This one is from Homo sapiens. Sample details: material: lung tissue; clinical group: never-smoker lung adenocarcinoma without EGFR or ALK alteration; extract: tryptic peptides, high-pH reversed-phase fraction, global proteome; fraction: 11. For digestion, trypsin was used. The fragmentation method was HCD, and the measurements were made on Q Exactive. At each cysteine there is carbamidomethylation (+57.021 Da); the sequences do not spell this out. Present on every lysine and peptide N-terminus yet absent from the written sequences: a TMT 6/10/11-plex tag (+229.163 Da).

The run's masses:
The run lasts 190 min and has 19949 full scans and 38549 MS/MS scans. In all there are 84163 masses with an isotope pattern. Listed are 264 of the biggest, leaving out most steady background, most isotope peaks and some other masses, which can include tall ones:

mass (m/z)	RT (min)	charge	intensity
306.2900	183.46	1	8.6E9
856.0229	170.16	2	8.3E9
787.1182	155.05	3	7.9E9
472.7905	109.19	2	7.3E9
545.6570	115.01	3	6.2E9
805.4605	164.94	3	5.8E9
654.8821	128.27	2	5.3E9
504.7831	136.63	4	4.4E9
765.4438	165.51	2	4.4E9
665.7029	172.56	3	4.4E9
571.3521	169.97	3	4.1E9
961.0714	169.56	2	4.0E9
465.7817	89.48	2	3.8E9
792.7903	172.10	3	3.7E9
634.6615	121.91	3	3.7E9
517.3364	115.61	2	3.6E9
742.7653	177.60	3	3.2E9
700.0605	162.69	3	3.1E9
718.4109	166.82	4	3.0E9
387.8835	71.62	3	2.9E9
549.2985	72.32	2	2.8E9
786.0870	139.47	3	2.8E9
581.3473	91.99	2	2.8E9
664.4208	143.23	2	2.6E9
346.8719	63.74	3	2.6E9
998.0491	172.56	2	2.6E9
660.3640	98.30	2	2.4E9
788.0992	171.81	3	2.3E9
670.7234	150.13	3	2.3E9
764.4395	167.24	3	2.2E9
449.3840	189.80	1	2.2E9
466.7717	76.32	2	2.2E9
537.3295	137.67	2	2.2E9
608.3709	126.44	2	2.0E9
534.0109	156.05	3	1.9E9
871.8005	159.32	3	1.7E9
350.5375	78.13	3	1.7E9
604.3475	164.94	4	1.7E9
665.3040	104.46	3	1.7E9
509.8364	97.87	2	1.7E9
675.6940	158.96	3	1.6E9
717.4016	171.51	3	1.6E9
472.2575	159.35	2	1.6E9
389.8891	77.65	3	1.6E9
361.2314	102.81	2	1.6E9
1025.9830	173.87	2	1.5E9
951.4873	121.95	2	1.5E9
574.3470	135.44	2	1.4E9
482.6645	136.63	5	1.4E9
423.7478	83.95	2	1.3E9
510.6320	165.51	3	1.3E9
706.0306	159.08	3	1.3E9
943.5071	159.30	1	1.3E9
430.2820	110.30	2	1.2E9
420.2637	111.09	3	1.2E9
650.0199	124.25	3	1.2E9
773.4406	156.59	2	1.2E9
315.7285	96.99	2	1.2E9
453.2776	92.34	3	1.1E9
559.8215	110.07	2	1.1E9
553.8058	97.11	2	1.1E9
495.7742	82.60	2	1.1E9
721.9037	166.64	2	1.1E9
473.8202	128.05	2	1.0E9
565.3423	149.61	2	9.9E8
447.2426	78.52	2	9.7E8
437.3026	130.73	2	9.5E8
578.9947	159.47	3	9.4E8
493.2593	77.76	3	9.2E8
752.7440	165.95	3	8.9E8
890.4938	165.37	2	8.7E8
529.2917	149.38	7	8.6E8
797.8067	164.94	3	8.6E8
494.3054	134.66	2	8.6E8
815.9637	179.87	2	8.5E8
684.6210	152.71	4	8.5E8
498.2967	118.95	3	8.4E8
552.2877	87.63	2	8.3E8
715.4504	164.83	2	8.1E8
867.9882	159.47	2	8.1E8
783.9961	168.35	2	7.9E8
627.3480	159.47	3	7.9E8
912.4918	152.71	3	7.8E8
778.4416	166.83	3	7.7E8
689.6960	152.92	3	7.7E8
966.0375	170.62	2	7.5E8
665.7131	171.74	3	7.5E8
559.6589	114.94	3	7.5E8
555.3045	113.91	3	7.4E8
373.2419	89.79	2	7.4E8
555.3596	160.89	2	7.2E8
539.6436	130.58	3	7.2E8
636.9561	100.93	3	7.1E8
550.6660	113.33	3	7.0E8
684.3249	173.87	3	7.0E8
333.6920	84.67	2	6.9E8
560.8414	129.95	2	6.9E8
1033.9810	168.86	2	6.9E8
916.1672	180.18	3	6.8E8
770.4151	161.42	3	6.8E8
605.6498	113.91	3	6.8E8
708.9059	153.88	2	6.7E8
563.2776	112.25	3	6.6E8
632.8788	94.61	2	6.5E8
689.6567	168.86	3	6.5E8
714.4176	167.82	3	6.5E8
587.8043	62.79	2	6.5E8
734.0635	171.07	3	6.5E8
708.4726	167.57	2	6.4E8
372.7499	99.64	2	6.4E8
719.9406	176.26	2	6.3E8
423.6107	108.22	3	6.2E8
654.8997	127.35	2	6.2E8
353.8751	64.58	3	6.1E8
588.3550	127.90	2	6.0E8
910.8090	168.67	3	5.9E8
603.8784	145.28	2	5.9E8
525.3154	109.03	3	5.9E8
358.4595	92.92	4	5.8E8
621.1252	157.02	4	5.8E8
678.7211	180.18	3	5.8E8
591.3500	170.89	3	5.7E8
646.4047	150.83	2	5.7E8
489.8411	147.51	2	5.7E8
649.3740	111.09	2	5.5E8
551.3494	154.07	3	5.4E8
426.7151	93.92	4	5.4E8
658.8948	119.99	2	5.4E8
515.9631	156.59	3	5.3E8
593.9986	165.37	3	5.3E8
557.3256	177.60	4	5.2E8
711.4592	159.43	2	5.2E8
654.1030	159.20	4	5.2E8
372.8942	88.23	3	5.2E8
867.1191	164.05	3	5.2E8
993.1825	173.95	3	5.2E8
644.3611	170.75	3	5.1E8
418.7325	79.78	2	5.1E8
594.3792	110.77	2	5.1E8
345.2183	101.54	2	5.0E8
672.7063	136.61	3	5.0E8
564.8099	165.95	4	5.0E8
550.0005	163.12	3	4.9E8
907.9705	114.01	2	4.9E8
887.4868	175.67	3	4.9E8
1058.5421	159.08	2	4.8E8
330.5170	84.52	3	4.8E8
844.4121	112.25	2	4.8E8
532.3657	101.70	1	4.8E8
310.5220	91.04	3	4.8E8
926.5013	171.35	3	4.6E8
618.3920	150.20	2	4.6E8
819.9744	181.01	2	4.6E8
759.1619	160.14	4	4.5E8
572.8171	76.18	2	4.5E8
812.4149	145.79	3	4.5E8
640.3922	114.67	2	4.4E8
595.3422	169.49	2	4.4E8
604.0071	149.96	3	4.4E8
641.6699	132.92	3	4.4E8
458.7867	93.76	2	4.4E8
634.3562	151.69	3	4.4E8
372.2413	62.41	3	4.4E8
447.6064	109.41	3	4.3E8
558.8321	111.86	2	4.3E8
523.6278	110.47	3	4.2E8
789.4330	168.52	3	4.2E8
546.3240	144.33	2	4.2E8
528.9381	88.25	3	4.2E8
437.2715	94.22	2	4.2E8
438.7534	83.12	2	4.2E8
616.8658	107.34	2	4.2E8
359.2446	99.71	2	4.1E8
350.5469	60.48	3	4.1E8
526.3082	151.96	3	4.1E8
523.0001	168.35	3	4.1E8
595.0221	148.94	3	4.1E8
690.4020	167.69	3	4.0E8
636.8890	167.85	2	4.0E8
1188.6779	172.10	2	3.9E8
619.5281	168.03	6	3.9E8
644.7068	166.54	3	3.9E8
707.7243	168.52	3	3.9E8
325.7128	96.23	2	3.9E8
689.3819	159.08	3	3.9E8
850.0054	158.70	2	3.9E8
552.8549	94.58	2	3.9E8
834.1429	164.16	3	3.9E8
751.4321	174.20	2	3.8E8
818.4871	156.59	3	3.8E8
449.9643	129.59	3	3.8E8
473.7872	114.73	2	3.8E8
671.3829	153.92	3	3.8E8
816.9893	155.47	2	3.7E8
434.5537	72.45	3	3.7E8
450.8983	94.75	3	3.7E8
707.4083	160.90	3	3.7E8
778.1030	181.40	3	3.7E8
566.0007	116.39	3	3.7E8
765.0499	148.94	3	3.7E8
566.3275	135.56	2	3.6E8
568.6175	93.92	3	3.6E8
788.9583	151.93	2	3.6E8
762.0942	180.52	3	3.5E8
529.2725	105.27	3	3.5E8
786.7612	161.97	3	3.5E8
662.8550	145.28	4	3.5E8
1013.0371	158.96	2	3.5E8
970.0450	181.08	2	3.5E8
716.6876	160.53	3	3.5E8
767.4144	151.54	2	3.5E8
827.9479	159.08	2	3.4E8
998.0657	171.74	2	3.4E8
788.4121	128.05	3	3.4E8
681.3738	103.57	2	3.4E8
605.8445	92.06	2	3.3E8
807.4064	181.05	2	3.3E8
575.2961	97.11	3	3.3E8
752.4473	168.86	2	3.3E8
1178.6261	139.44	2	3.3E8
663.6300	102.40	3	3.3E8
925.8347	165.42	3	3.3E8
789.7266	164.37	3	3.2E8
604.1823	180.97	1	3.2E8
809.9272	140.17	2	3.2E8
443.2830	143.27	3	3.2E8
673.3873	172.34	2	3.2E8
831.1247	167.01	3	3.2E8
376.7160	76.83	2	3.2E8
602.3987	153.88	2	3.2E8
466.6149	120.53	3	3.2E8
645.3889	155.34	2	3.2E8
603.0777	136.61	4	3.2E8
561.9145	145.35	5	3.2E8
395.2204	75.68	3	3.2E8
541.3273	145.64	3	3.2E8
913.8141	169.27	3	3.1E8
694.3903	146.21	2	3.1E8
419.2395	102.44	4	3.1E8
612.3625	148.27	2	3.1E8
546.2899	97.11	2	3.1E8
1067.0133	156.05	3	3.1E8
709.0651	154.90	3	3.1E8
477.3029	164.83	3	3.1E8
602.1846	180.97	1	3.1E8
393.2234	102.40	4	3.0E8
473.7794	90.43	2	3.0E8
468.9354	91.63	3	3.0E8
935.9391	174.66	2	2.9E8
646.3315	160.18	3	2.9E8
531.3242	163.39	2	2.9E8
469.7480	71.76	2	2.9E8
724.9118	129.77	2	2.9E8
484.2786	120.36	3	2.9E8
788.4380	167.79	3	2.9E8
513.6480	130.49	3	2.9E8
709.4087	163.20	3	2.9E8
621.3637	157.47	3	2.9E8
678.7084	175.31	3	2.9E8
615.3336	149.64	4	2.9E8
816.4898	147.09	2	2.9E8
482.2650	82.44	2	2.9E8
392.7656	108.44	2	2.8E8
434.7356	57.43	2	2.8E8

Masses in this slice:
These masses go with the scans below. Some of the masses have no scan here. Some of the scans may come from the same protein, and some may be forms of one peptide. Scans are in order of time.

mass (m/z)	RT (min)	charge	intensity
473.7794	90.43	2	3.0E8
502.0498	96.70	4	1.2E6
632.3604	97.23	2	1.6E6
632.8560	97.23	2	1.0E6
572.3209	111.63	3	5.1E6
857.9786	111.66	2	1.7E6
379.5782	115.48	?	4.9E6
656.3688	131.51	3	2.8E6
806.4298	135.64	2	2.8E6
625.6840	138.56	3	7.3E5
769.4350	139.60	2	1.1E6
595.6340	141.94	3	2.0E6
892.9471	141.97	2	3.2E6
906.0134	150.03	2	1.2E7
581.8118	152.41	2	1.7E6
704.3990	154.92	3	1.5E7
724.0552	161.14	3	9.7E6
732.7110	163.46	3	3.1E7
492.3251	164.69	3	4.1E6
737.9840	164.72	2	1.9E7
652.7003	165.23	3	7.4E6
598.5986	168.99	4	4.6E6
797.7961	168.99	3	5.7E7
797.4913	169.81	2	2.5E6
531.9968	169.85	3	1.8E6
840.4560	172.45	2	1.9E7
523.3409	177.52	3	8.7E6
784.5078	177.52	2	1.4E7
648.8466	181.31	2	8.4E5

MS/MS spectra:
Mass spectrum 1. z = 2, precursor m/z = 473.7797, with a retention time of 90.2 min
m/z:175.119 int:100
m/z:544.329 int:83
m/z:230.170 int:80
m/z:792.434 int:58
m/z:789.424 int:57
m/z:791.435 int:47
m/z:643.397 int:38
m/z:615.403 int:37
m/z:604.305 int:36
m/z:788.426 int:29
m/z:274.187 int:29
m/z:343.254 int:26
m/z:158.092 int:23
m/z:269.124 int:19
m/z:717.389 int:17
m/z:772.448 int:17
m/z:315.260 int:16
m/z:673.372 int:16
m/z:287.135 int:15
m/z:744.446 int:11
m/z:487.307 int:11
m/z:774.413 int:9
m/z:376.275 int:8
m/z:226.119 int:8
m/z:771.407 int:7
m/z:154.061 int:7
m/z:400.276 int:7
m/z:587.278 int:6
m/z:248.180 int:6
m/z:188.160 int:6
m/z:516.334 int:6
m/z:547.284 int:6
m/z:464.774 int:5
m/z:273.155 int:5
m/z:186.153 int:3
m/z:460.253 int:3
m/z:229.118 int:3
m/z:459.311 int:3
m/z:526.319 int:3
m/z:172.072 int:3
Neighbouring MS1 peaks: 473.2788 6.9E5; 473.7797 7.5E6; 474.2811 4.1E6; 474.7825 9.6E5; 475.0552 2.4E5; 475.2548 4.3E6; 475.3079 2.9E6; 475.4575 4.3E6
Fragment assignments: 175.119 y1 +R, 460.253 y4 +GVE, 547.284 y5 +S, 604.305 y6 +G, 343.254 b1 +I, 400.276 b2 +G, 487.307 b3 +S, 544.329 b4 +G, 643.397 b5 +V, 772.448 b6 +E, 158.092 y1-NH3, 287.135 y2-NH3, 587.278 y6-NH3, 526.319 b4-H2O, 315.260 a1, 459.311 a3, 516.334 a4, 615.403 a5, 744.446 a6, 464.774 precursor-H2O++, 229.118 int. VE, 230.170 intact tag
Putative peptide: IGSGVER
How sure: 0.99
Source protein: Heterogeneous nuclear ribonucleoprotein M (HNRNPM, P52272)

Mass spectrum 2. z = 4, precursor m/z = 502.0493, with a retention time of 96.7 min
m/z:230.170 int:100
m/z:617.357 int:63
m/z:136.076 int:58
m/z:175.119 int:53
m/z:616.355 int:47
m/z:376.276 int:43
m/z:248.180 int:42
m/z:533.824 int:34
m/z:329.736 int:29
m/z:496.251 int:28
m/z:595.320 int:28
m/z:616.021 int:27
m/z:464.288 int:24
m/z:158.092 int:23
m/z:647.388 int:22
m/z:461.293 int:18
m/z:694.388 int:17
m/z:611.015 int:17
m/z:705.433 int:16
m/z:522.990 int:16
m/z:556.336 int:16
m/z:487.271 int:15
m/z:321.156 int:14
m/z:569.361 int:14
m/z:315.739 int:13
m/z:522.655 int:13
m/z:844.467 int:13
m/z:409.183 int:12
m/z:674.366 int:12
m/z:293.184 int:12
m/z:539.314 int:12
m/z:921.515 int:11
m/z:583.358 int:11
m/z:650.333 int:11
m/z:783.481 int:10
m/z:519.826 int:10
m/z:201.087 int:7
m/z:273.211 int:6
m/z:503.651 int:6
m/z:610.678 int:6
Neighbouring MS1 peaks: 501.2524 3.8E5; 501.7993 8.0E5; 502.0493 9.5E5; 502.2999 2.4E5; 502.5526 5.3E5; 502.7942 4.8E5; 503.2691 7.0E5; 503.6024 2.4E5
Fragment assignments: 175.119 y1 +R, 496.251 y4 +GTY, 595.320 y5 +V, 694.388 y6 +V, 921.515 y8 +VQ, 539.314 y9++ +R, 329.736 b2++ +AK, 464.288 b5++ +PGD, 705.433 b9++, 503.651 b10+++ +V, 783.481 b11++ +G, 522.655 b11+++, 556.336 b12+++ +T, 158.092 y1-NH3, 321.156 y2-NH3, 533.824 b6-NH3++, 583.358 b7-NH3++, 647.388 b8-NH3++, 273.211 a1, 136.076 imm(Y), 230.170 intact tag, 522.990 b11+++ 13C
Putative peptide: AKPGDRVQVVGTYR with an M+1 precursor
How sure: 0.99
Source protein: DNA replication licensing factor MCM3 (MCM3, P25205)

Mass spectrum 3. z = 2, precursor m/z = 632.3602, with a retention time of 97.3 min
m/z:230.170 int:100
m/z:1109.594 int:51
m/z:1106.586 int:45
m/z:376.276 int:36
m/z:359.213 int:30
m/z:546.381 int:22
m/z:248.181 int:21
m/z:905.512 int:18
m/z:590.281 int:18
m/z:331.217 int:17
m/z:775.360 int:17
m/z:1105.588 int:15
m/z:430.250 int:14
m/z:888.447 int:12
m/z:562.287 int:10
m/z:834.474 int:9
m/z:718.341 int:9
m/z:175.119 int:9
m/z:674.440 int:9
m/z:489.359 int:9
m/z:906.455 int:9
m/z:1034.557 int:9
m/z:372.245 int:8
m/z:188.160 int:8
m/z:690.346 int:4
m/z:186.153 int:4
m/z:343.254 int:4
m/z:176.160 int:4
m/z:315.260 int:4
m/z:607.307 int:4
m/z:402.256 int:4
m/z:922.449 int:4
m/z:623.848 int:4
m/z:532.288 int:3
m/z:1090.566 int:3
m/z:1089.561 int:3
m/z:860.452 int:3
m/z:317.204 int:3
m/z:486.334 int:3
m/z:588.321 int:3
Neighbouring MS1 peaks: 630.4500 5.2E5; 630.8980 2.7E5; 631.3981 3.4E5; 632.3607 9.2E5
Fragment assignments: 376.276 y1 +K, 489.359 y2 +L, 546.381 y3 +G, 674.440 y4 +Q, 834.474 y5 +C, 905.512 y6 +A, 359.213 b1 +E, 430.250 b2 +A, 590.281 b3 +C, 718.341 b4 +Q, 775.360 b5 +G, 888.447 b6 +L, 331.217 a1, 402.256 a2, 562.287 a3, 690.346 a4, 860.452 a6, 623.848 precursor-NH3++, 230.170 intact tag
Putative peptide: EACQGLK
How sure: 0.99
Source protein: Nuclear body protein SP140-like protein (SP140L, Q9H930) (or a close relative)

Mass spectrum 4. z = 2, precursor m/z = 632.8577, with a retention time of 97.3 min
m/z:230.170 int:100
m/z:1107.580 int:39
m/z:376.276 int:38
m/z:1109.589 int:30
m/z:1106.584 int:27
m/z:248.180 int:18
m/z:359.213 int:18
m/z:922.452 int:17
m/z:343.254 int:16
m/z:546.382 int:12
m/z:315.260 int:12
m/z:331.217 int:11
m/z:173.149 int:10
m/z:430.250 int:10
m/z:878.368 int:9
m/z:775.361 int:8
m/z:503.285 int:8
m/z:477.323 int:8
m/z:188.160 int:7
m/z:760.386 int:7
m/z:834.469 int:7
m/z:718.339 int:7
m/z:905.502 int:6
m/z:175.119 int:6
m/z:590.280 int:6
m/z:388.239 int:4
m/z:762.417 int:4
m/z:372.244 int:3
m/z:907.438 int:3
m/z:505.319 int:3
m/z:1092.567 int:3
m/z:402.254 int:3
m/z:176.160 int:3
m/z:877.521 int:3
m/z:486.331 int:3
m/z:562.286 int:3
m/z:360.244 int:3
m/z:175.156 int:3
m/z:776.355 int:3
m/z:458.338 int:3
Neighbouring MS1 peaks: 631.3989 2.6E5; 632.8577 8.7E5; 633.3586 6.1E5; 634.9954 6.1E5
Fragment assignments: 376.276 y1 +K, 546.382 y3 +GL, 834.469 y5 +CQ, 905.502 y6 +A, 359.213 b1 +E, 430.250 b2 +A, 590.280 b3 +C, 718.339 b4 +Q, 775.361 b5 +G, 331.217 a1, 402.254 a2, 562.286 a3, 230.170 intact tag
Putative peptide: EACQGLK with an M+1 precursor
How sure: 0.90
Source protein: Nuclear body protein SP140-like protein (SP140L, Q9H930) (or a close relative)

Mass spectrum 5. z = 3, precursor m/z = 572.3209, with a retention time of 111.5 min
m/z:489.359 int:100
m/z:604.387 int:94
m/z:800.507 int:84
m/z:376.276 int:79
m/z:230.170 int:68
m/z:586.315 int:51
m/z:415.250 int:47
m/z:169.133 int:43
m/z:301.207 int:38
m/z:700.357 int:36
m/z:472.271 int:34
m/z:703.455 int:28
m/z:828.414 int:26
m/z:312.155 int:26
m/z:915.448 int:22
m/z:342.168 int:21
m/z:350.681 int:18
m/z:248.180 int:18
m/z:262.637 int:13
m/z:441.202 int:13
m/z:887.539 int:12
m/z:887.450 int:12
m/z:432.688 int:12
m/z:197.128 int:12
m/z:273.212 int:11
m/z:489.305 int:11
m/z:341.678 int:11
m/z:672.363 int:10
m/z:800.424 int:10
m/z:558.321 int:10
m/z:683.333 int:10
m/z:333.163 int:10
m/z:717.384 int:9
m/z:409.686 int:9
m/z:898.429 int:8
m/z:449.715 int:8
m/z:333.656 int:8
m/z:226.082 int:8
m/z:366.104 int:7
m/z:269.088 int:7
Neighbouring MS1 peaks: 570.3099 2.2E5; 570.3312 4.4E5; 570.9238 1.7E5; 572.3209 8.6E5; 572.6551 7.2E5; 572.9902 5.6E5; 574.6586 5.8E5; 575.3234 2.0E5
Fragment assignments: 376.276 y1 +K, 489.359 y2 +I, 604.387 y3 +D, 703.455 y4 +V, 800.507 y5 +P, 887.539 y6 +S, 301.207 b1 +A, 415.250 b2 +N, 472.271 b3 +G, 586.315 b4 +N, 700.357 b5 +N, 828.414 b6 +Q, 915.448 b7 +S, 683.333 b5-NH3, 898.429 b7-NH3, 273.212 a1, 558.321 a4, 672.363 a5, 800.424 a6, 887.450 a7, 169.133 int. PV-CO, 197.128 int. PV, 312.155 int. PVD, 230.170 intact tag
Putative peptide: ANGNNQSPVDIK
How sure: 0.99
Source protein: Carbonic anhydrase 1 (CA1, P00915)

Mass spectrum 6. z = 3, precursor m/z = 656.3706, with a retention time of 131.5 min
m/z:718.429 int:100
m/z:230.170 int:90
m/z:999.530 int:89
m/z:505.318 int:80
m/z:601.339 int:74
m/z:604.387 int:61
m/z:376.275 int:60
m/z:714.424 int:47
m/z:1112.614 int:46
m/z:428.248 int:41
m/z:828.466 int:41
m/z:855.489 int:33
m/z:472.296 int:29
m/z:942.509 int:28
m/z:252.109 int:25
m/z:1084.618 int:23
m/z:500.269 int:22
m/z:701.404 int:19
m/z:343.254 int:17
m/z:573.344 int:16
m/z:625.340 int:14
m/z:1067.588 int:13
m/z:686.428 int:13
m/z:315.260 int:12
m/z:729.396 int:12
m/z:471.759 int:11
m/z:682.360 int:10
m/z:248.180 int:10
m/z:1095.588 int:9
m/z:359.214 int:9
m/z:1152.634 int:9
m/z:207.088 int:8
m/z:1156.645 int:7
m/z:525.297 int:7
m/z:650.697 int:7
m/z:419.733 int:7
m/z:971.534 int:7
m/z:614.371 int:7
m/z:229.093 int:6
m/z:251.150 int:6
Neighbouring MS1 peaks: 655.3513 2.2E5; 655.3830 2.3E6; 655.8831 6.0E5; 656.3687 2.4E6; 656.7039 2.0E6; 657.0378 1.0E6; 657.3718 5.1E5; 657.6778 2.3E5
Fragment assignments: 376.275 y1 +K, 505.318 y2 +E, 604.387 y3 +V, 718.429 y4 +N, 855.489 y5 +H, 428.248 y5++, 343.254 b1 +I, 472.296 b2 +E, 601.339 b3 +E, 714.424 b4 +I, 828.466 b5 +N, 942.509 b6 +N, 999.530 b7 +G, 1112.614 b8 +L, 625.340 b9++ +H, 682.360 b10++ +N, 701.404 y4-NH3, 419.733 y5-NH3++, 1095.588 b8-NH3, 315.260 a1, 573.344 a3, 686.428 a4, 971.534 a7, 1084.618 a8, 650.697 precursor-NH3+++, 229.093 int. NN, 251.150 int. LH, 252.109 int. HN, 230.170 intact tag
Putative peptide: IEEINNGLHNVEK
How sure: 0.99
Source protein: Nesprin-2 (SYNE2, Q8WXH0)

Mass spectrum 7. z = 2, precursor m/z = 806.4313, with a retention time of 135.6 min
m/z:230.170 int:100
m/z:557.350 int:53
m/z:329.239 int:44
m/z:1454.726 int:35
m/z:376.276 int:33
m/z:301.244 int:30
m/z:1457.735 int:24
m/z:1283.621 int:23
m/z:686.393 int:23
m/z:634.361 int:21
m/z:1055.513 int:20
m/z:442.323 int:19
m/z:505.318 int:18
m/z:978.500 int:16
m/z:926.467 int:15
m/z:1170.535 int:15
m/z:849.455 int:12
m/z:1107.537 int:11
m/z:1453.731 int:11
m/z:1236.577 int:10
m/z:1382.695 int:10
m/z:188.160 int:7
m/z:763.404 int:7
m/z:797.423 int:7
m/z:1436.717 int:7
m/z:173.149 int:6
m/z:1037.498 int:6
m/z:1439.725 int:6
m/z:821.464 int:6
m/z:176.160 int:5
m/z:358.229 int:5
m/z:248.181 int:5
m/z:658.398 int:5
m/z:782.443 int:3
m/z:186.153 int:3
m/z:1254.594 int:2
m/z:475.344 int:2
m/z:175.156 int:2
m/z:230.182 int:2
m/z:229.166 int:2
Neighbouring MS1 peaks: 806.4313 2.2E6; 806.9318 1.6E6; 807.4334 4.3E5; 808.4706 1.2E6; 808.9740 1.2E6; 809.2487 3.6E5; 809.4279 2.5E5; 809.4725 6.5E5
Fragment assignments: 376.276 y1 +K, 505.318 y2 +E, 634.361 y3 +E, 763.404 y4 +E, 926.467 y5 +Y, 1055.513 y6 +E, 1170.535 y7 +D, 1283.621 y8 +L, 329.239 b1 +V, 442.323 b2 +L, 557.350 b3 +D, 686.393 b4 +E, 849.455 b5 +Y, 978.500 b6 +E, 1107.537 b7 +E, 1236.577 b8 +E, 1037.498 y6-H2O, 301.244 a1, 658.398 a4, 821.464 a5, 797.423 precursor-H2O++, 230.170 intact tag
Putative peptide: VLDEYEEEK
How sure: 0.99
Source protein: Nesprin-2 (SYNE2, Q8WXH0)

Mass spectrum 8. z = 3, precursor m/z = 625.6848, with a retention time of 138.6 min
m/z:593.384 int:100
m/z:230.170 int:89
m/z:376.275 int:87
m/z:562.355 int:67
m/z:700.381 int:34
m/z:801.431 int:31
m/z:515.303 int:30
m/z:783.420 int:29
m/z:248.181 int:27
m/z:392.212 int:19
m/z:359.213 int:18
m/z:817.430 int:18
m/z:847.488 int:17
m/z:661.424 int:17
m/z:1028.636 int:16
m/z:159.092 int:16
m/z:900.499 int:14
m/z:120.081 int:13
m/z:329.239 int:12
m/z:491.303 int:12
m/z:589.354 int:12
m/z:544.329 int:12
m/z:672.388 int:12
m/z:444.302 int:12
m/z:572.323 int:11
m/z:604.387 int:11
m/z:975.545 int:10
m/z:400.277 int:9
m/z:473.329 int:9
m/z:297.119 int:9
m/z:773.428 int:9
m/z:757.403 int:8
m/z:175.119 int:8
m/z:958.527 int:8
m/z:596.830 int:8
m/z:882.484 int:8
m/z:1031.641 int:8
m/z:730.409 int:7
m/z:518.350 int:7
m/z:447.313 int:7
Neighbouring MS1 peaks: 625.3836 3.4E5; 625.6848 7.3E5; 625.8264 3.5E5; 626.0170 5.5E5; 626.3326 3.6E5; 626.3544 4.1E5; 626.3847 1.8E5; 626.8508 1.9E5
Fragment assignments: 376.275 y1 +K, 562.355 y2 +W, 661.424 y3 +V, 847.488 y5 +GE, 975.545 y6 +Q, 329.239 b1 +V, 400.277 b2 +A, 515.303 b3 +D, 572.323 b4 +G, 700.381 b5 +Q, 801.431 b6 +T, 900.499 b7 +V, 958.527 y6-NH3, 783.420 b6-H2O, 882.484 b7-H2O, 544.329 a4, 672.388 a5, 159.092 imm(W), 230.170 intact tag
Putative peptide: VADGQTVQGEVWK
How sure: 0.99
Source protein: Threonine--tRNA ligase 2, cytoplasmic (TARS3, A2RTX5)

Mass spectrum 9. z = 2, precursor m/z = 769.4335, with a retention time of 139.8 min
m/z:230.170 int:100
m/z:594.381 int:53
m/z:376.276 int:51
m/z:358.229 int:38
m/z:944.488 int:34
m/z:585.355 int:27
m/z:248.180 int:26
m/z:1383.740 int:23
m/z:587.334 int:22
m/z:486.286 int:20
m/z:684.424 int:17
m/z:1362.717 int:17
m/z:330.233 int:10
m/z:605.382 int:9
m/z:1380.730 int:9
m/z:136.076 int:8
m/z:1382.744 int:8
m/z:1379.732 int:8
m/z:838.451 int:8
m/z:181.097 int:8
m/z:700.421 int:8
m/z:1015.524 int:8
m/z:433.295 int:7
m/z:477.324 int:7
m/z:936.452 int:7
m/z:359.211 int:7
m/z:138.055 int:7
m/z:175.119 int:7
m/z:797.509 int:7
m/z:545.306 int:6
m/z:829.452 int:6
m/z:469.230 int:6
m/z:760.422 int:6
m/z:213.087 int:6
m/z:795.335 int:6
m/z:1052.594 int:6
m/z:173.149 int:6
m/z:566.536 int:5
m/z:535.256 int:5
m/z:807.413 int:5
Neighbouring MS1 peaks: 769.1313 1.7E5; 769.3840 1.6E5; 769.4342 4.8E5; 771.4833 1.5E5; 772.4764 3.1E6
Fragment assignments: 376.276 y1 +K, 594.381 y3 +AF, 838.451 y5 +ED, 358.229 b1 +Q, 486.286 b2 +Q, 587.334 b3 +T, 700.421 b4 +L, 944.488 b6 +ED, 1015.524 b7 +A, 330.233 a1, 760.422 precursor-H2O++, 230.170 intact tag
Putative peptide: QQTLEDAFK
How sure: 0.99
Source protein: WD repeat- and FYVE domain-containing protein 4 (WDFY4, Q6ZS81)

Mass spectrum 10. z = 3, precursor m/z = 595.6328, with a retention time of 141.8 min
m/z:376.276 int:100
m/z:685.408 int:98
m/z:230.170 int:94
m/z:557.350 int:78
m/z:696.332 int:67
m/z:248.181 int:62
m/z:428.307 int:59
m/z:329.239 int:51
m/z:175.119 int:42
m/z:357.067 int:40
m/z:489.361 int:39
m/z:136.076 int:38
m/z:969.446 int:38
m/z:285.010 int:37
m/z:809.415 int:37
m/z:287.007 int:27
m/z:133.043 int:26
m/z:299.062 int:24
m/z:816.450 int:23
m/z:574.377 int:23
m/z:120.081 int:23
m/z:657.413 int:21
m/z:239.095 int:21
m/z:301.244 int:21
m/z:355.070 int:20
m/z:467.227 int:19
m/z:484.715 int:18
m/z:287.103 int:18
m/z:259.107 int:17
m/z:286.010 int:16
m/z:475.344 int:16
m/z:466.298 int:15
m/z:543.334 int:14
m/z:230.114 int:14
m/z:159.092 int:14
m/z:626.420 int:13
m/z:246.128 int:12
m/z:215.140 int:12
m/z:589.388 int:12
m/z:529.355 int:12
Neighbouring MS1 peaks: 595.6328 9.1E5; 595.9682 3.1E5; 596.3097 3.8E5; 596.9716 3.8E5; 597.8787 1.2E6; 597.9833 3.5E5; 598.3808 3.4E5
Fragment assignments: 175.119 y1 +R, 467.227 y3 +YE, 696.332 y5 +TQ, 809.415 y6 +I, 969.446 y7 +C, 329.239 b1 +V, 428.307 b2 +V, 557.350 b3 +E, 685.408 b4 +Q, 816.450 b5 +M, 301.244 a1, 529.355 a3, 657.413 a4, 215.140 int. IT, 230.114 int. TQ, 133.043 imm(C(cam)), 136.076 imm(Y), 230.170 intact tag
Putative peptide: VVEQMCITQYER
How sure: 0.99
Source protein: Major prion protein (PRNP, P04156)

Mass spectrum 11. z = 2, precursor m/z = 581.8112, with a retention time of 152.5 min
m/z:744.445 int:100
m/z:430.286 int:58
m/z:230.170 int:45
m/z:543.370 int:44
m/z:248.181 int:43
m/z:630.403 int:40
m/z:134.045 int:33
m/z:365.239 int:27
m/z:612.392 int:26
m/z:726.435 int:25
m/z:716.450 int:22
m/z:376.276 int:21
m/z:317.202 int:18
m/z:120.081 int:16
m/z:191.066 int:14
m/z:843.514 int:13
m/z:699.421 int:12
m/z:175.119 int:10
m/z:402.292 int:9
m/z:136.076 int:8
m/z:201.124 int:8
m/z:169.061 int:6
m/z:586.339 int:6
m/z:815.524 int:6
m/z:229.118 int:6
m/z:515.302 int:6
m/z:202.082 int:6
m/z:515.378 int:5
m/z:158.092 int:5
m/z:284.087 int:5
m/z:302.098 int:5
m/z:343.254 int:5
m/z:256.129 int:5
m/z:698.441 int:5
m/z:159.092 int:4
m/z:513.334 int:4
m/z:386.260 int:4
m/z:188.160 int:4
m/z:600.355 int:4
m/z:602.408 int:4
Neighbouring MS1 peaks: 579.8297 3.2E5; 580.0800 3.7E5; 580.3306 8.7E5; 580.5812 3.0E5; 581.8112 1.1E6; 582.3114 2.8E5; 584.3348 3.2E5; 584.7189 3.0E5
Fragment assignments: 134.045 y1 +D, 191.066 y2 +G, 317.202 b1 +S, 430.286 b2 +L, 543.370 b3 +L, 630.403 b4 +S, 744.445 b5 +N, 843.514 b6 +V, 302.098 y3-H2O, 612.392 b4-H2O, 726.435 b5-H2O, 402.292 a2, 515.378 a3, 602.408 a4, 716.450 a5, 815.524 a6, 201.124 int. LS, 202.082 int. SN, 229.118 int. VE, 230.170 intact tag
Putative peptide: SLLSNVEGD
How sure: 0.99
Source protein: Carbonic anhydrase 1 (CA1, P00915)

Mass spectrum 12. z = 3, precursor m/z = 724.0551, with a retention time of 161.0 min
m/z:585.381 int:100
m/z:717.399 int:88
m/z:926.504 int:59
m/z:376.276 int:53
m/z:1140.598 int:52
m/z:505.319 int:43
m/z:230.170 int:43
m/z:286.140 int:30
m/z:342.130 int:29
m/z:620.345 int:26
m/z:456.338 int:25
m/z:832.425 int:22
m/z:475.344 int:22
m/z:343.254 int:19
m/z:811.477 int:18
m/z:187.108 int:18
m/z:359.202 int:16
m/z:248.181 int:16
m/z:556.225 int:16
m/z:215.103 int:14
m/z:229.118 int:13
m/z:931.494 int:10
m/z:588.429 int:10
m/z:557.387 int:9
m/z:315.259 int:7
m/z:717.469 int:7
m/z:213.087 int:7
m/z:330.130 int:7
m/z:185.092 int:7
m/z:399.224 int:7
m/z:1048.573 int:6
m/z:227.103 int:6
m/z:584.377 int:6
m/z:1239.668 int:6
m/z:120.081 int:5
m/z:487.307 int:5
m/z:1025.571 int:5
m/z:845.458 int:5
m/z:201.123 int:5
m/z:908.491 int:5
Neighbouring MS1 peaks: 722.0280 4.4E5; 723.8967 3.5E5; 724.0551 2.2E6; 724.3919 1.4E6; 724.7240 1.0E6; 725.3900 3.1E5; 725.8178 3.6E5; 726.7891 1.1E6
Fragment assignments: 376.276 y1 +K, 505.319 y2 +E, 620.345 y3 +D, 717.399 y4 +P, 359.202 y4++, 832.425 y5 +D, 931.494 y6 +V, 343.254 b1 +L, 456.338 b2 +L, 585.381 b3 +E, 811.477 b5 +PE, 926.504 b6 +D, 1025.571 b7 +V, 1140.598 b8 +D, 1239.668 b9 +V, 487.307 y2-H2O, 908.491 b6-H2O, 315.259 a1, 557.387 a3, 185.092 int. DP-CO, 187.108 int. DV-CO, 213.087 int. DP, 215.103 int. DV, 227.103 int. EP, 330.130 int. DVD, 342.130 int. PED, 556.225 int. PEDVD, 230.170 intact tag
Putative peptide: LLEPEDVDVVDPDEK
How sure: 0.99
Source protein: Nesprin-2 (SYNE2, Q8WXH0)

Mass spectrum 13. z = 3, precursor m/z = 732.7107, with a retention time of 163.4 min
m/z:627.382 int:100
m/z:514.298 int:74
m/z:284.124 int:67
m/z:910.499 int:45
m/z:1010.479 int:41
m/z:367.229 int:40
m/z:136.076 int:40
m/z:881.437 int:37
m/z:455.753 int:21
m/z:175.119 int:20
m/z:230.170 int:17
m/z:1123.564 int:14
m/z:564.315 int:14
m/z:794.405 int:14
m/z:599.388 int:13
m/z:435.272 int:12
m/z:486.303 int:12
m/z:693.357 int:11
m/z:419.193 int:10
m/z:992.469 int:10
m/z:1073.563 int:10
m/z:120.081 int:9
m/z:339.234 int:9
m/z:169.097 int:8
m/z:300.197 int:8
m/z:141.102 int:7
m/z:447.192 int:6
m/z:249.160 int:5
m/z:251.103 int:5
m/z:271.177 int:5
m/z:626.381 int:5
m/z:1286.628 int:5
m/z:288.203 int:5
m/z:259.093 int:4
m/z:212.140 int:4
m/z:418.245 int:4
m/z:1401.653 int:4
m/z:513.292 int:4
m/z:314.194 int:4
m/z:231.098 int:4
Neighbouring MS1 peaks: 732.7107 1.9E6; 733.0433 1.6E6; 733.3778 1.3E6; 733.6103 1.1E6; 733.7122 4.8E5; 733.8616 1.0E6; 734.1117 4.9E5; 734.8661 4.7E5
Fragment assignments: 175.119 y1 +R, 288.203 y2 +I, 435.272 y3 +F, 564.315 y4 +E, 693.357 y5 +E, 794.405 y6 +T, 881.437 y7 +S, 1010.479 y8 +E, 1123.564 y9 +L, 1286.628 y10 +Y, 1401.653 y11 +D, 367.229 b1 +H, 514.298 b2 +F, 627.382 b3 +I, 314.194 b3++, 910.499 b6 +PAD, 455.753 b6++, 1073.563 b7 +Y, 271.177 y2-NH3, 418.245 y3-NH3, 992.469 y8-H2O, 339.234 a1, 486.303 a2, 599.388 a3, 141.102 int. PA-CO, 169.097 int. PA, 231.098 int. TE, 259.093 int. EE, 284.124 int. PAD, 120.081 imm(F), 136.076 imm(Y), 230.170 intact tag
Putative peptide: HFIPADYLESTEEFIR
How sure: 0.99
Source protein: Sorbin and SH3 domain-containing protein 1 (SORBS1, Q9BX66)

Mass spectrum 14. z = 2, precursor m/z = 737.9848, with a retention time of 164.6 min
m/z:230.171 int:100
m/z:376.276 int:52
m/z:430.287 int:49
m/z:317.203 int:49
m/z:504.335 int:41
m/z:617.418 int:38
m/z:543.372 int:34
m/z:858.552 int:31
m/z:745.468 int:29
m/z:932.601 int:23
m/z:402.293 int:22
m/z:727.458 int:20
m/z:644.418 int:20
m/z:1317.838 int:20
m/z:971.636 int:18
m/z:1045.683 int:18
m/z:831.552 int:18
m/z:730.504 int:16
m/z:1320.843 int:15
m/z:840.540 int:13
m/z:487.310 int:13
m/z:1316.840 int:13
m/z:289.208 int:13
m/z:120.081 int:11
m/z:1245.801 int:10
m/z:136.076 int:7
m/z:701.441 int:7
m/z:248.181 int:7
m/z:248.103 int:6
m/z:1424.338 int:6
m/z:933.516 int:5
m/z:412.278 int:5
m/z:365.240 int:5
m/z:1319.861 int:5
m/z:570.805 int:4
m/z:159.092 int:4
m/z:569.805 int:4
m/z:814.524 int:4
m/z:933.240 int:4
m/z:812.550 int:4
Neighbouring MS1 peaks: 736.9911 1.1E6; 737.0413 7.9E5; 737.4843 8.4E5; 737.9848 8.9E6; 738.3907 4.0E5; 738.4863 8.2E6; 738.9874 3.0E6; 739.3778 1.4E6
Fragment assignments: 376.276 y1 +K, 504.335 y2 +Q, 617.418 y3 +I, 730.504 y4 +L, 831.552 y5 +T, 932.601 y6 +T, 1045.683 y7 +L, 317.203 b1 +S, 430.287 b2 +I, 543.372 b3 +L, 644.418 b4 +T, 745.468 b5 +T, 858.552 b6 +L, 971.636 b7 +I, 487.310 y2-NH3, 814.524 y5-NH3, 412.278 b2-H2O, 727.458 b5-H2O, 840.540 b6-H2O, 289.208 a1, 402.293 a2, 230.171 intact tag
Putative peptide: SILTTLIQK
How sure: 0.99
Source protein: Nesprin-2 (SYNE2, Q8WXH0)

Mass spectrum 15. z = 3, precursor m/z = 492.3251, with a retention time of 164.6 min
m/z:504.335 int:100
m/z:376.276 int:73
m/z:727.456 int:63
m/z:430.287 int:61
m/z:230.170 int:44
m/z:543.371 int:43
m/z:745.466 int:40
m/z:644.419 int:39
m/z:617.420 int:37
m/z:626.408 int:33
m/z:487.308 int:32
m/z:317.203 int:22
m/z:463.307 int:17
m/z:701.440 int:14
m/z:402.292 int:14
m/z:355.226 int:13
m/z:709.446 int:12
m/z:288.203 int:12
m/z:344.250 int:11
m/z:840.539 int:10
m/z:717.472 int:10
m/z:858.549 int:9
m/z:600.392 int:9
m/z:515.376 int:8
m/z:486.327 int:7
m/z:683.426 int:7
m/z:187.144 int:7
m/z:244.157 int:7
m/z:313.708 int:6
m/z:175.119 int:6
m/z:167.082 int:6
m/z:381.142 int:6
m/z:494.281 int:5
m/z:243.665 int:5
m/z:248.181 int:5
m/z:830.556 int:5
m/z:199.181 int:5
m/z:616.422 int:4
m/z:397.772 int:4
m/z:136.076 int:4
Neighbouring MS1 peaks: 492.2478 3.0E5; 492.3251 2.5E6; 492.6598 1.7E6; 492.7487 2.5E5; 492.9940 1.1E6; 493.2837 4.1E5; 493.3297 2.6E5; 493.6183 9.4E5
Same neutral mass as scan 14, in a different charge state and at about the same time. The peaks in common include scan 14's b2, b3, b4, b5, b6, y1, y2 and y3.
Fragment assignments: 376.276 y1 +K, 504.335 y2 +Q, 617.420 y3 +I, 317.203 b1 +S, 430.287 b2 +I, 543.371 b3 +L, 644.419 b4 +T, 745.466 b5 +T, 858.549 b6 +L, 487.308 y2-NH3, 244.157 y2-NH3++, 600.392 y3-NH3, 626.408 b4-H2O, 727.456 b5-H2O, 840.539 b6-H2O, 402.292 a2, 515.376 a3, 616.422 a4, 717.472 a5, 830.556 a6, 486.327 precursor-H2O+++, 230.170 intact tag
Putative peptide: SILTTLIQK
How sure: 0.99
Source protein: Nesprin-2 (SYNE2, Q8WXH0)

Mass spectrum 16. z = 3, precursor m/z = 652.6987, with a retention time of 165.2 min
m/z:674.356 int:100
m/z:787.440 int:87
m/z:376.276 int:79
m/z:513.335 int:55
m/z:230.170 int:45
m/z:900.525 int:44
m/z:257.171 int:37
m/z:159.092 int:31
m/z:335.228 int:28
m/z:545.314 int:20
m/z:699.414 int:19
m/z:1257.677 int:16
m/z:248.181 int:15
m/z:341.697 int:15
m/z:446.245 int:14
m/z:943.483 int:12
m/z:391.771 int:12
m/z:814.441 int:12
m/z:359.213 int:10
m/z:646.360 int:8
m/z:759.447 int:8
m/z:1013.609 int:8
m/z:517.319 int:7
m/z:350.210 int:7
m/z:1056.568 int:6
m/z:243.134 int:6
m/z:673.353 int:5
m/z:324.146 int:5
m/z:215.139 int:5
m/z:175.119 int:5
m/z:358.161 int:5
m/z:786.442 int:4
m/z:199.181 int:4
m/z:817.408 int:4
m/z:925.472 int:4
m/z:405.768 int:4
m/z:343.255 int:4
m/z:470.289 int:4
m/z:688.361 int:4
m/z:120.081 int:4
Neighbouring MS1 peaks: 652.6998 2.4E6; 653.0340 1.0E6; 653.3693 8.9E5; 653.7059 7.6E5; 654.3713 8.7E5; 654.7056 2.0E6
Fragment assignments: 376.276 y1 +K, 513.335 y2 +H, 257.171 y2++, 699.414 y3 +W, 350.210 y3++, 814.441 y4 +D, 943.483 y5 +E, 1056.568 y6 +L, 359.213 b1 +E, 446.245 b2 +S, 545.314 b3 +V, 674.356 b4 +E, 787.440 b5 +L, 900.525 b6 +L, 1013.609 b7 +L, 1257.677 b9 +ED, 341.697 y3-NH3++, 925.472 y5-H2O, 517.319 a3, 646.360 a4, 759.447 a5, 215.139 int. EL-CO, 243.134 int. EL, 324.146 int. WH, 358.161 int. LED, 159.092 imm(W), 230.170 intact tag
Putative peptide: ESVELLLEDWHK
How sure: 0.99
Source protein: Nesprin-2 (SYNE2, Q8WXH0)

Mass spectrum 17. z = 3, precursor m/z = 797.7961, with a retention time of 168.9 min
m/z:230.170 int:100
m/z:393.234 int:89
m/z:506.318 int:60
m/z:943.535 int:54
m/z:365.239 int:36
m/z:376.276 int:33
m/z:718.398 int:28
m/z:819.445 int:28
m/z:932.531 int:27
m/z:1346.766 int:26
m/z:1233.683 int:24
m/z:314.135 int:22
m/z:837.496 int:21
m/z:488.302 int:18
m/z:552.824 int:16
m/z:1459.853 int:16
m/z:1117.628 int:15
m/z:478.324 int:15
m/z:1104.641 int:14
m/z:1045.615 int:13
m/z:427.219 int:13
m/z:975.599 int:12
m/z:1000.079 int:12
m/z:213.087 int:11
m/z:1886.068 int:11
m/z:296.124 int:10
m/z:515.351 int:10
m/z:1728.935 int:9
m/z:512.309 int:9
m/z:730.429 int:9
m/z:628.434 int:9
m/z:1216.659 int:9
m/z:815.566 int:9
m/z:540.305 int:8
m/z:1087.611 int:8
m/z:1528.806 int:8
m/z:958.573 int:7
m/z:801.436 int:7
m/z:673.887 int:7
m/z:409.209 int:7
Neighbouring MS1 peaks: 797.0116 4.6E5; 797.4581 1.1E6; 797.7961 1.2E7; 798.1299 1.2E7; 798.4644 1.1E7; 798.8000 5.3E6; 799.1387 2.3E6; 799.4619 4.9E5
Fragment assignments: 376.276 y1 +K, 815.566 y5, 975.599 y6 +C, 488.302 y6++, 1104.641 y7 +E, 552.824 y7++, 1233.683 y8 +E, 1346.766 y9 +L, 673.887 y9++, 1459.853 y10 +L, 730.429 y10++, 837.496 y12++ +TL, 1886.068 y14 +PD, 943.535 y14++, 1000.079 y15++ +L, 393.234 b1 +Y, 506.318 b2 +L, 718.398 b4 +PD, 819.445 b5 +T, 932.531 b6 +L, 1045.615 b7 +L, 515.351 y2-NH3, 628.434 y3-NH3, 958.573 y6-NH3, 1087.611 y7-NH3, 1216.659 y8-NH3, 801.436 b5-H2O, 365.239 a1, 478.324 a2, 213.087 int. PD, 296.124 int. PDT-H2O, 314.135 int. PDT, 427.219 int. LPDT, 540.305 int. PDTLL, 230.170 intact tag
Putative peptide: YLPDTLLLEECGLLRK
How sure: 0.99
Source protein: Catechol O-methyltransferase (COMT, P21964)

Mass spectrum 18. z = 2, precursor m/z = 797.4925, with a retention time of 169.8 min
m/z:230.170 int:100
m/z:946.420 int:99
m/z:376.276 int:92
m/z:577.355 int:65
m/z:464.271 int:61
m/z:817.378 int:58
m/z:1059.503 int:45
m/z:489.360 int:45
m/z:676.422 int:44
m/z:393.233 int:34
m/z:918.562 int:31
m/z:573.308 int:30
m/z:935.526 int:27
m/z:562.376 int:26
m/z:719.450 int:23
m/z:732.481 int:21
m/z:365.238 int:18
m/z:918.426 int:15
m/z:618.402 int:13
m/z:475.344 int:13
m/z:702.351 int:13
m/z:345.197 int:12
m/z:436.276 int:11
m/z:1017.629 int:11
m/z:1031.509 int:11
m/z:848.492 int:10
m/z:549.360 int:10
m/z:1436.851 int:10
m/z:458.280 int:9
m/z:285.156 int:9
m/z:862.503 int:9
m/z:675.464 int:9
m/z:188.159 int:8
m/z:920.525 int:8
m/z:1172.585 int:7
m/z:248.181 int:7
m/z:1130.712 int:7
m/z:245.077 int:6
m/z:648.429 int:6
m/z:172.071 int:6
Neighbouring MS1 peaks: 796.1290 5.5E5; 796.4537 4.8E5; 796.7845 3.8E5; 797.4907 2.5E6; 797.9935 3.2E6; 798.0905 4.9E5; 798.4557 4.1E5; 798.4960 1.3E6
Fragment assignments: 376.276 y1 +K, 475.344 y2 +V, 562.376 y3 +S, 675.464 y4 +L, 732.481 y5 +G, 918.562 y6 +W, 1017.629 y7 +V, 1130.712 y8 +L, 393.233 b1 +Y, 464.271 b2 +A, 577.355 b3 +L, 676.422 b4 +V, 862.503 b5 +W, 365.238 a1, 436.276 a2, 549.360 a3, 648.429 a4, 230.170 intact tag
Putative peptide: YALVWGLSVK
How sure: 0.99
Source protein: Developmentally-regulated GTP-binding protein 1 (DRG1, Q9Y295)

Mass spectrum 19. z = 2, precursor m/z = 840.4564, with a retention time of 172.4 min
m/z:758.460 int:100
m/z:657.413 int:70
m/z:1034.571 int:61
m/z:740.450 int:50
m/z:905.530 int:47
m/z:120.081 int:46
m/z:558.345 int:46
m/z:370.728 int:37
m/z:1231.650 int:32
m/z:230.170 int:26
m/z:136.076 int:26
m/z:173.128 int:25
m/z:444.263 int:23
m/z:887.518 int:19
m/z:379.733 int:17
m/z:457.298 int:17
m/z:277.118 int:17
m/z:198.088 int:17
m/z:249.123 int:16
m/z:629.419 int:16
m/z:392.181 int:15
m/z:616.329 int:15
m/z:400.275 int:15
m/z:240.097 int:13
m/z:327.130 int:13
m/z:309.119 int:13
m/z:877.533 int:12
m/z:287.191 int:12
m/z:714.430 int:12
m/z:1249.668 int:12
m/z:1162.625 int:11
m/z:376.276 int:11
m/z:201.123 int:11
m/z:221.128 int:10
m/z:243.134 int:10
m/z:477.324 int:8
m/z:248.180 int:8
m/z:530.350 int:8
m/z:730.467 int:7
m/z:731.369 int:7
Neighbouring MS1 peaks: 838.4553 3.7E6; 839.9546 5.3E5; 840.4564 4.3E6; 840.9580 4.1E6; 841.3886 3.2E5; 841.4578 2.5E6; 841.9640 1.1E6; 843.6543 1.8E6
Fragment assignments: 287.191 b1 +G, 400.275 b2 +I, 457.298 b3 +G, 558.345 b4 +T, 657.413 b5 +V, 758.460 b6 +T, 905.530 b7 +F, 1034.571 b8 +E, 1162.625 b9 +Q, 1249.668 b10 +S, 740.450 b6-H2O, 887.518 b7-H2O, 1231.650 b10-H2O, 530.350 a4, 629.419 a5, 730.467 a6, 877.533 a7, 173.128 int. TV-CO, 201.123 int. TV, 221.128 int. TF-CO, 243.134 int. IE, 249.123 int. TF, 277.118 int. FE, 120.081 imm(F), 230.170 intact tag
Putative peptide: GIGTVTFEQSIEAV
How sure: 0.99
Source protein: Heterogeneous nuclear ribonucleoprotein M (HNRNPM, P52272)

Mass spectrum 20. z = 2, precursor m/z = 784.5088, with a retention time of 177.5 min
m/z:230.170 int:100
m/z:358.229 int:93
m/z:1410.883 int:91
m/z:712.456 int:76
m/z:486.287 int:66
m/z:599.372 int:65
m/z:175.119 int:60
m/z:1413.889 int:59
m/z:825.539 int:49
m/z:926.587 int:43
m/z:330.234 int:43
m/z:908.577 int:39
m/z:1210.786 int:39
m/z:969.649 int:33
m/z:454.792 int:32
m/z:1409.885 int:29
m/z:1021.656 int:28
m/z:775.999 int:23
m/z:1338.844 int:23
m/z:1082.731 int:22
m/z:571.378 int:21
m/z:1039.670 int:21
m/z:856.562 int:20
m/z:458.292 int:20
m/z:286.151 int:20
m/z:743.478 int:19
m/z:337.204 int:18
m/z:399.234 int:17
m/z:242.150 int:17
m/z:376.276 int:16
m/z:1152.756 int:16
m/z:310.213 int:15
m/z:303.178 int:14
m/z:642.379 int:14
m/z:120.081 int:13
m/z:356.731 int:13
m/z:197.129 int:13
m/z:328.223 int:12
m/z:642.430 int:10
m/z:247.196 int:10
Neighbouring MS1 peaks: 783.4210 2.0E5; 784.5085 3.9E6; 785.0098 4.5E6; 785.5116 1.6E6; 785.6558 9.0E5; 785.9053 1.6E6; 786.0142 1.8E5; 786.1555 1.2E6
Fragment assignments: 175.119 y1 +R, 303.178 y2 +Q, 642.430 y5 +LLL, 743.478 y6 +T, 856.562 y7 +L, 969.649 y8 +L, 1082.731 y9 +L, 1210.786 y10 +Q, 358.229 b1 +Q, 486.287 b2 +Q, 599.372 b3 +L, 712.456 b4 +L, 825.539 b5 +L, 926.587 b6 +T, 1039.670 b7 +L, 1152.756 b8 +L, 286.151 y2-NH3, 399.234 y3-NH3, 908.577 b6-H2O, 1021.656 b7-H2O, 330.234 a1, 458.292 a2, 571.378 a3, 775.999 precursor-NH3++, 242.150 int. QL, 310.213 int. LLT-H2O, 328.223 int. LLT, 230.170 intact tag
Putative peptide: QQLLLTLLLQR
How sure: 0.99
Source protein: Nesprin-2 (SYNE2, Q8WXH0)

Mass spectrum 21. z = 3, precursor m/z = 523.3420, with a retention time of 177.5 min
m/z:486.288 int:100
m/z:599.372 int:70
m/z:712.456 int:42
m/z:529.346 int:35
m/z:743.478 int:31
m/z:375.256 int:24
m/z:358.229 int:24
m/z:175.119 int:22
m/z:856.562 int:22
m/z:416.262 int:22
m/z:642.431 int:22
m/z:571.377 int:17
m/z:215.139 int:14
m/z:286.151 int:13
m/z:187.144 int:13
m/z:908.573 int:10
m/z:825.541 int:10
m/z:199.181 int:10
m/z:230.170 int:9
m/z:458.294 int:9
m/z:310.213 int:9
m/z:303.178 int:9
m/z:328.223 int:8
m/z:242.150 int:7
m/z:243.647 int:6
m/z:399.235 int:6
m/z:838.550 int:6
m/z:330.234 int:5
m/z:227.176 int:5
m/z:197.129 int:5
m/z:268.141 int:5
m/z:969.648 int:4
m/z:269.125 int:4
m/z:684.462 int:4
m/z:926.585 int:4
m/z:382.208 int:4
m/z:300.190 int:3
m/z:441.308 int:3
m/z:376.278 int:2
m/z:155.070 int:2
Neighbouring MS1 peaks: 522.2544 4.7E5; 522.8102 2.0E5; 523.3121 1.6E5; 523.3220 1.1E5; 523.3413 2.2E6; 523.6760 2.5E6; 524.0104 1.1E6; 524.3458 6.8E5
Same neutral mass as scan 20, at another charge and at about the same time. Shared peaks include that scan's b5, b6, y1, y2, y5, y6, y7 and y8.
Fragment assignments: 175.119 y1 +R, 303.178 y2 +Q, 416.262 y3 +L, 529.346 y4 +L, 642.431 y5 +L, 743.478 y6 +T, 856.562 y7 +L, 969.648 y8 +L, 358.229 b1 +Q, 486.288 b2 +Q, 599.372 b3 +L, 712.456 b4 +L, 825.541 b5 +L, 926.585 b6 +T, 286.151 y2-NH3, 399.235 y3-NH3, 838.550 y7-H2O, 908.573 b6-H2O, 330.234 a1, 458.294 a2, 571.377 a3, 684.462 a4, 187.144 int. LT-CO, 197.129 int. LT-H2O, 199.181 int. LL-CO, 215.139 int. LT, 227.176 int. LL, 242.150 int. QL, 310.213 int. LLT-H2O, 328.223 int. LLT, 441.308 int. LLLT, 230.170 intact tag
Putative peptide: QQLLLTLLLQR
How sure: 0.99
Source protein: Nesprin-2 (SYNE2, Q8WXH0)

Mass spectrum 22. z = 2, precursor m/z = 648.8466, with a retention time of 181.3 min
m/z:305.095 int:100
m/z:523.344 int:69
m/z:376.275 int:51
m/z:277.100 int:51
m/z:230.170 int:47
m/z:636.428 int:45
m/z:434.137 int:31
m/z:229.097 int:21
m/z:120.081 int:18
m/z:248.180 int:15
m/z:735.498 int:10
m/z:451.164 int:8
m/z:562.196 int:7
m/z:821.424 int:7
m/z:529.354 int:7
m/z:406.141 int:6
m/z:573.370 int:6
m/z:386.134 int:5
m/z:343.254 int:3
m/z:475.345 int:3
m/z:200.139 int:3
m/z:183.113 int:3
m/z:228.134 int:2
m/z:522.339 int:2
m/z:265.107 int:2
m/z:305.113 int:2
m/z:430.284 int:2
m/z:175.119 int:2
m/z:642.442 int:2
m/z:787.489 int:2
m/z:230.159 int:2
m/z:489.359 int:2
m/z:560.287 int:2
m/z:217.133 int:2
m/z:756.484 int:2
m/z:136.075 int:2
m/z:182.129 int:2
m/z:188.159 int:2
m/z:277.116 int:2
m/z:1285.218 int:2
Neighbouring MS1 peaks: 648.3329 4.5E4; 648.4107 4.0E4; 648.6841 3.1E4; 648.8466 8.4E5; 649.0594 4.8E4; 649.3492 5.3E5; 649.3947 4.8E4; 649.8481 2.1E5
Fragment assignments: none made
Putative peptide: unidentified

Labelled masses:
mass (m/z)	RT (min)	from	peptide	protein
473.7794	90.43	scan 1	IGSGVER	HNRNPM
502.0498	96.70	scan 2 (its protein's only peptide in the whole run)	AKPGDRVQVVGTYR with an M+1 precursor	MCM3 (rests on one peptide)
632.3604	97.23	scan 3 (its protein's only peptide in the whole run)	EACQGLK	SP140L (or a close relative) (rests on one peptide)
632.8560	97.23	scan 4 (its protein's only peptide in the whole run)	EACQGLK with an M+1 precursor	SP140L (or a close relative) (rests on one peptide)
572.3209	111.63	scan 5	ANGNNQSPVDIK	CA1
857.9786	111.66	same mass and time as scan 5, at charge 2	ANGNNQSPVDIK	CA1
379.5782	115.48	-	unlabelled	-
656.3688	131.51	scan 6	IEEINNGLHNVEK	SYNE2
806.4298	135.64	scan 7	VLDEYEEEK	SYNE2
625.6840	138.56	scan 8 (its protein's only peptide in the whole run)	VADGQTVQGEVWK	TARS3 (rests on one peptide)
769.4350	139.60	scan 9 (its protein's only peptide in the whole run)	QQTLEDAFK	WDFY4 (rests on one peptide)
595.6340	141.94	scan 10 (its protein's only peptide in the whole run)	VVEQMCITQYER	PRNP (rests on one peptide)
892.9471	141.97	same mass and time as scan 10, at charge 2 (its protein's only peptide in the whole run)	VVEQMCITQYER	PRNP (rests on one peptide)
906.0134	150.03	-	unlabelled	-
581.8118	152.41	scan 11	SLLSNVEGD	CA1
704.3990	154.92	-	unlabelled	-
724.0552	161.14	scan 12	LLEPEDVDVVDPDEK	SYNE2
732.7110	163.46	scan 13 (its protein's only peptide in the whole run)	HFIPADYLESTEEFIR	SORBS1 (rests on one peptide)
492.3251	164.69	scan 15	SILTTLIQK	SYNE2
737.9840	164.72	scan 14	SILTTLIQK	SYNE2
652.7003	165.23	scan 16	ESVELLLEDWHK	SYNE2
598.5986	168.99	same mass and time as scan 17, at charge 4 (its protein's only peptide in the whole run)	YLPDTLLLEECGLLRK	COMT (rests on one peptide)
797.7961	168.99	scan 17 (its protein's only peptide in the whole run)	YLPDTLLLEECGLLRK	COMT (rests on one peptide)
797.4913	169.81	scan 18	YALVWGLSVK	DRG1
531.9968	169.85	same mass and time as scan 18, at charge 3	YALVWGLSVK	DRG1
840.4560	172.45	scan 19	GIGTVTFEQSIEAV	HNRNPM
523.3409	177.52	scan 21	QQLLLTLLLQR	SYNE2
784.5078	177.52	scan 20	QQLLLTLLLQR	SYNE2
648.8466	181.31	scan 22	unlabelled	-

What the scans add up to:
- Scans 1 and 19: 2 peptides of Heterogeneous nuclear ribonucleoprotein M (HNRNPM, P52272). These scans cover residues 245-258 and 479-485 of its 730 residues.
- Scans 5 and 11: 2 peptides of Carbonic anhydrase 1 (CA1, P00915). These scans cover residues 24-35 and 229-237 of its 261 residues.
- Scans 6, 7, 12, 14, 15, 16, 20 and 21: 6 peptides of Nesprin-2 (SYNE2, Q8WXH0). These scans cover residues 258-272, 513-524, 1476-1484, 1545-1553, 3524-3534 and 3692-3704 of its 6885 residues.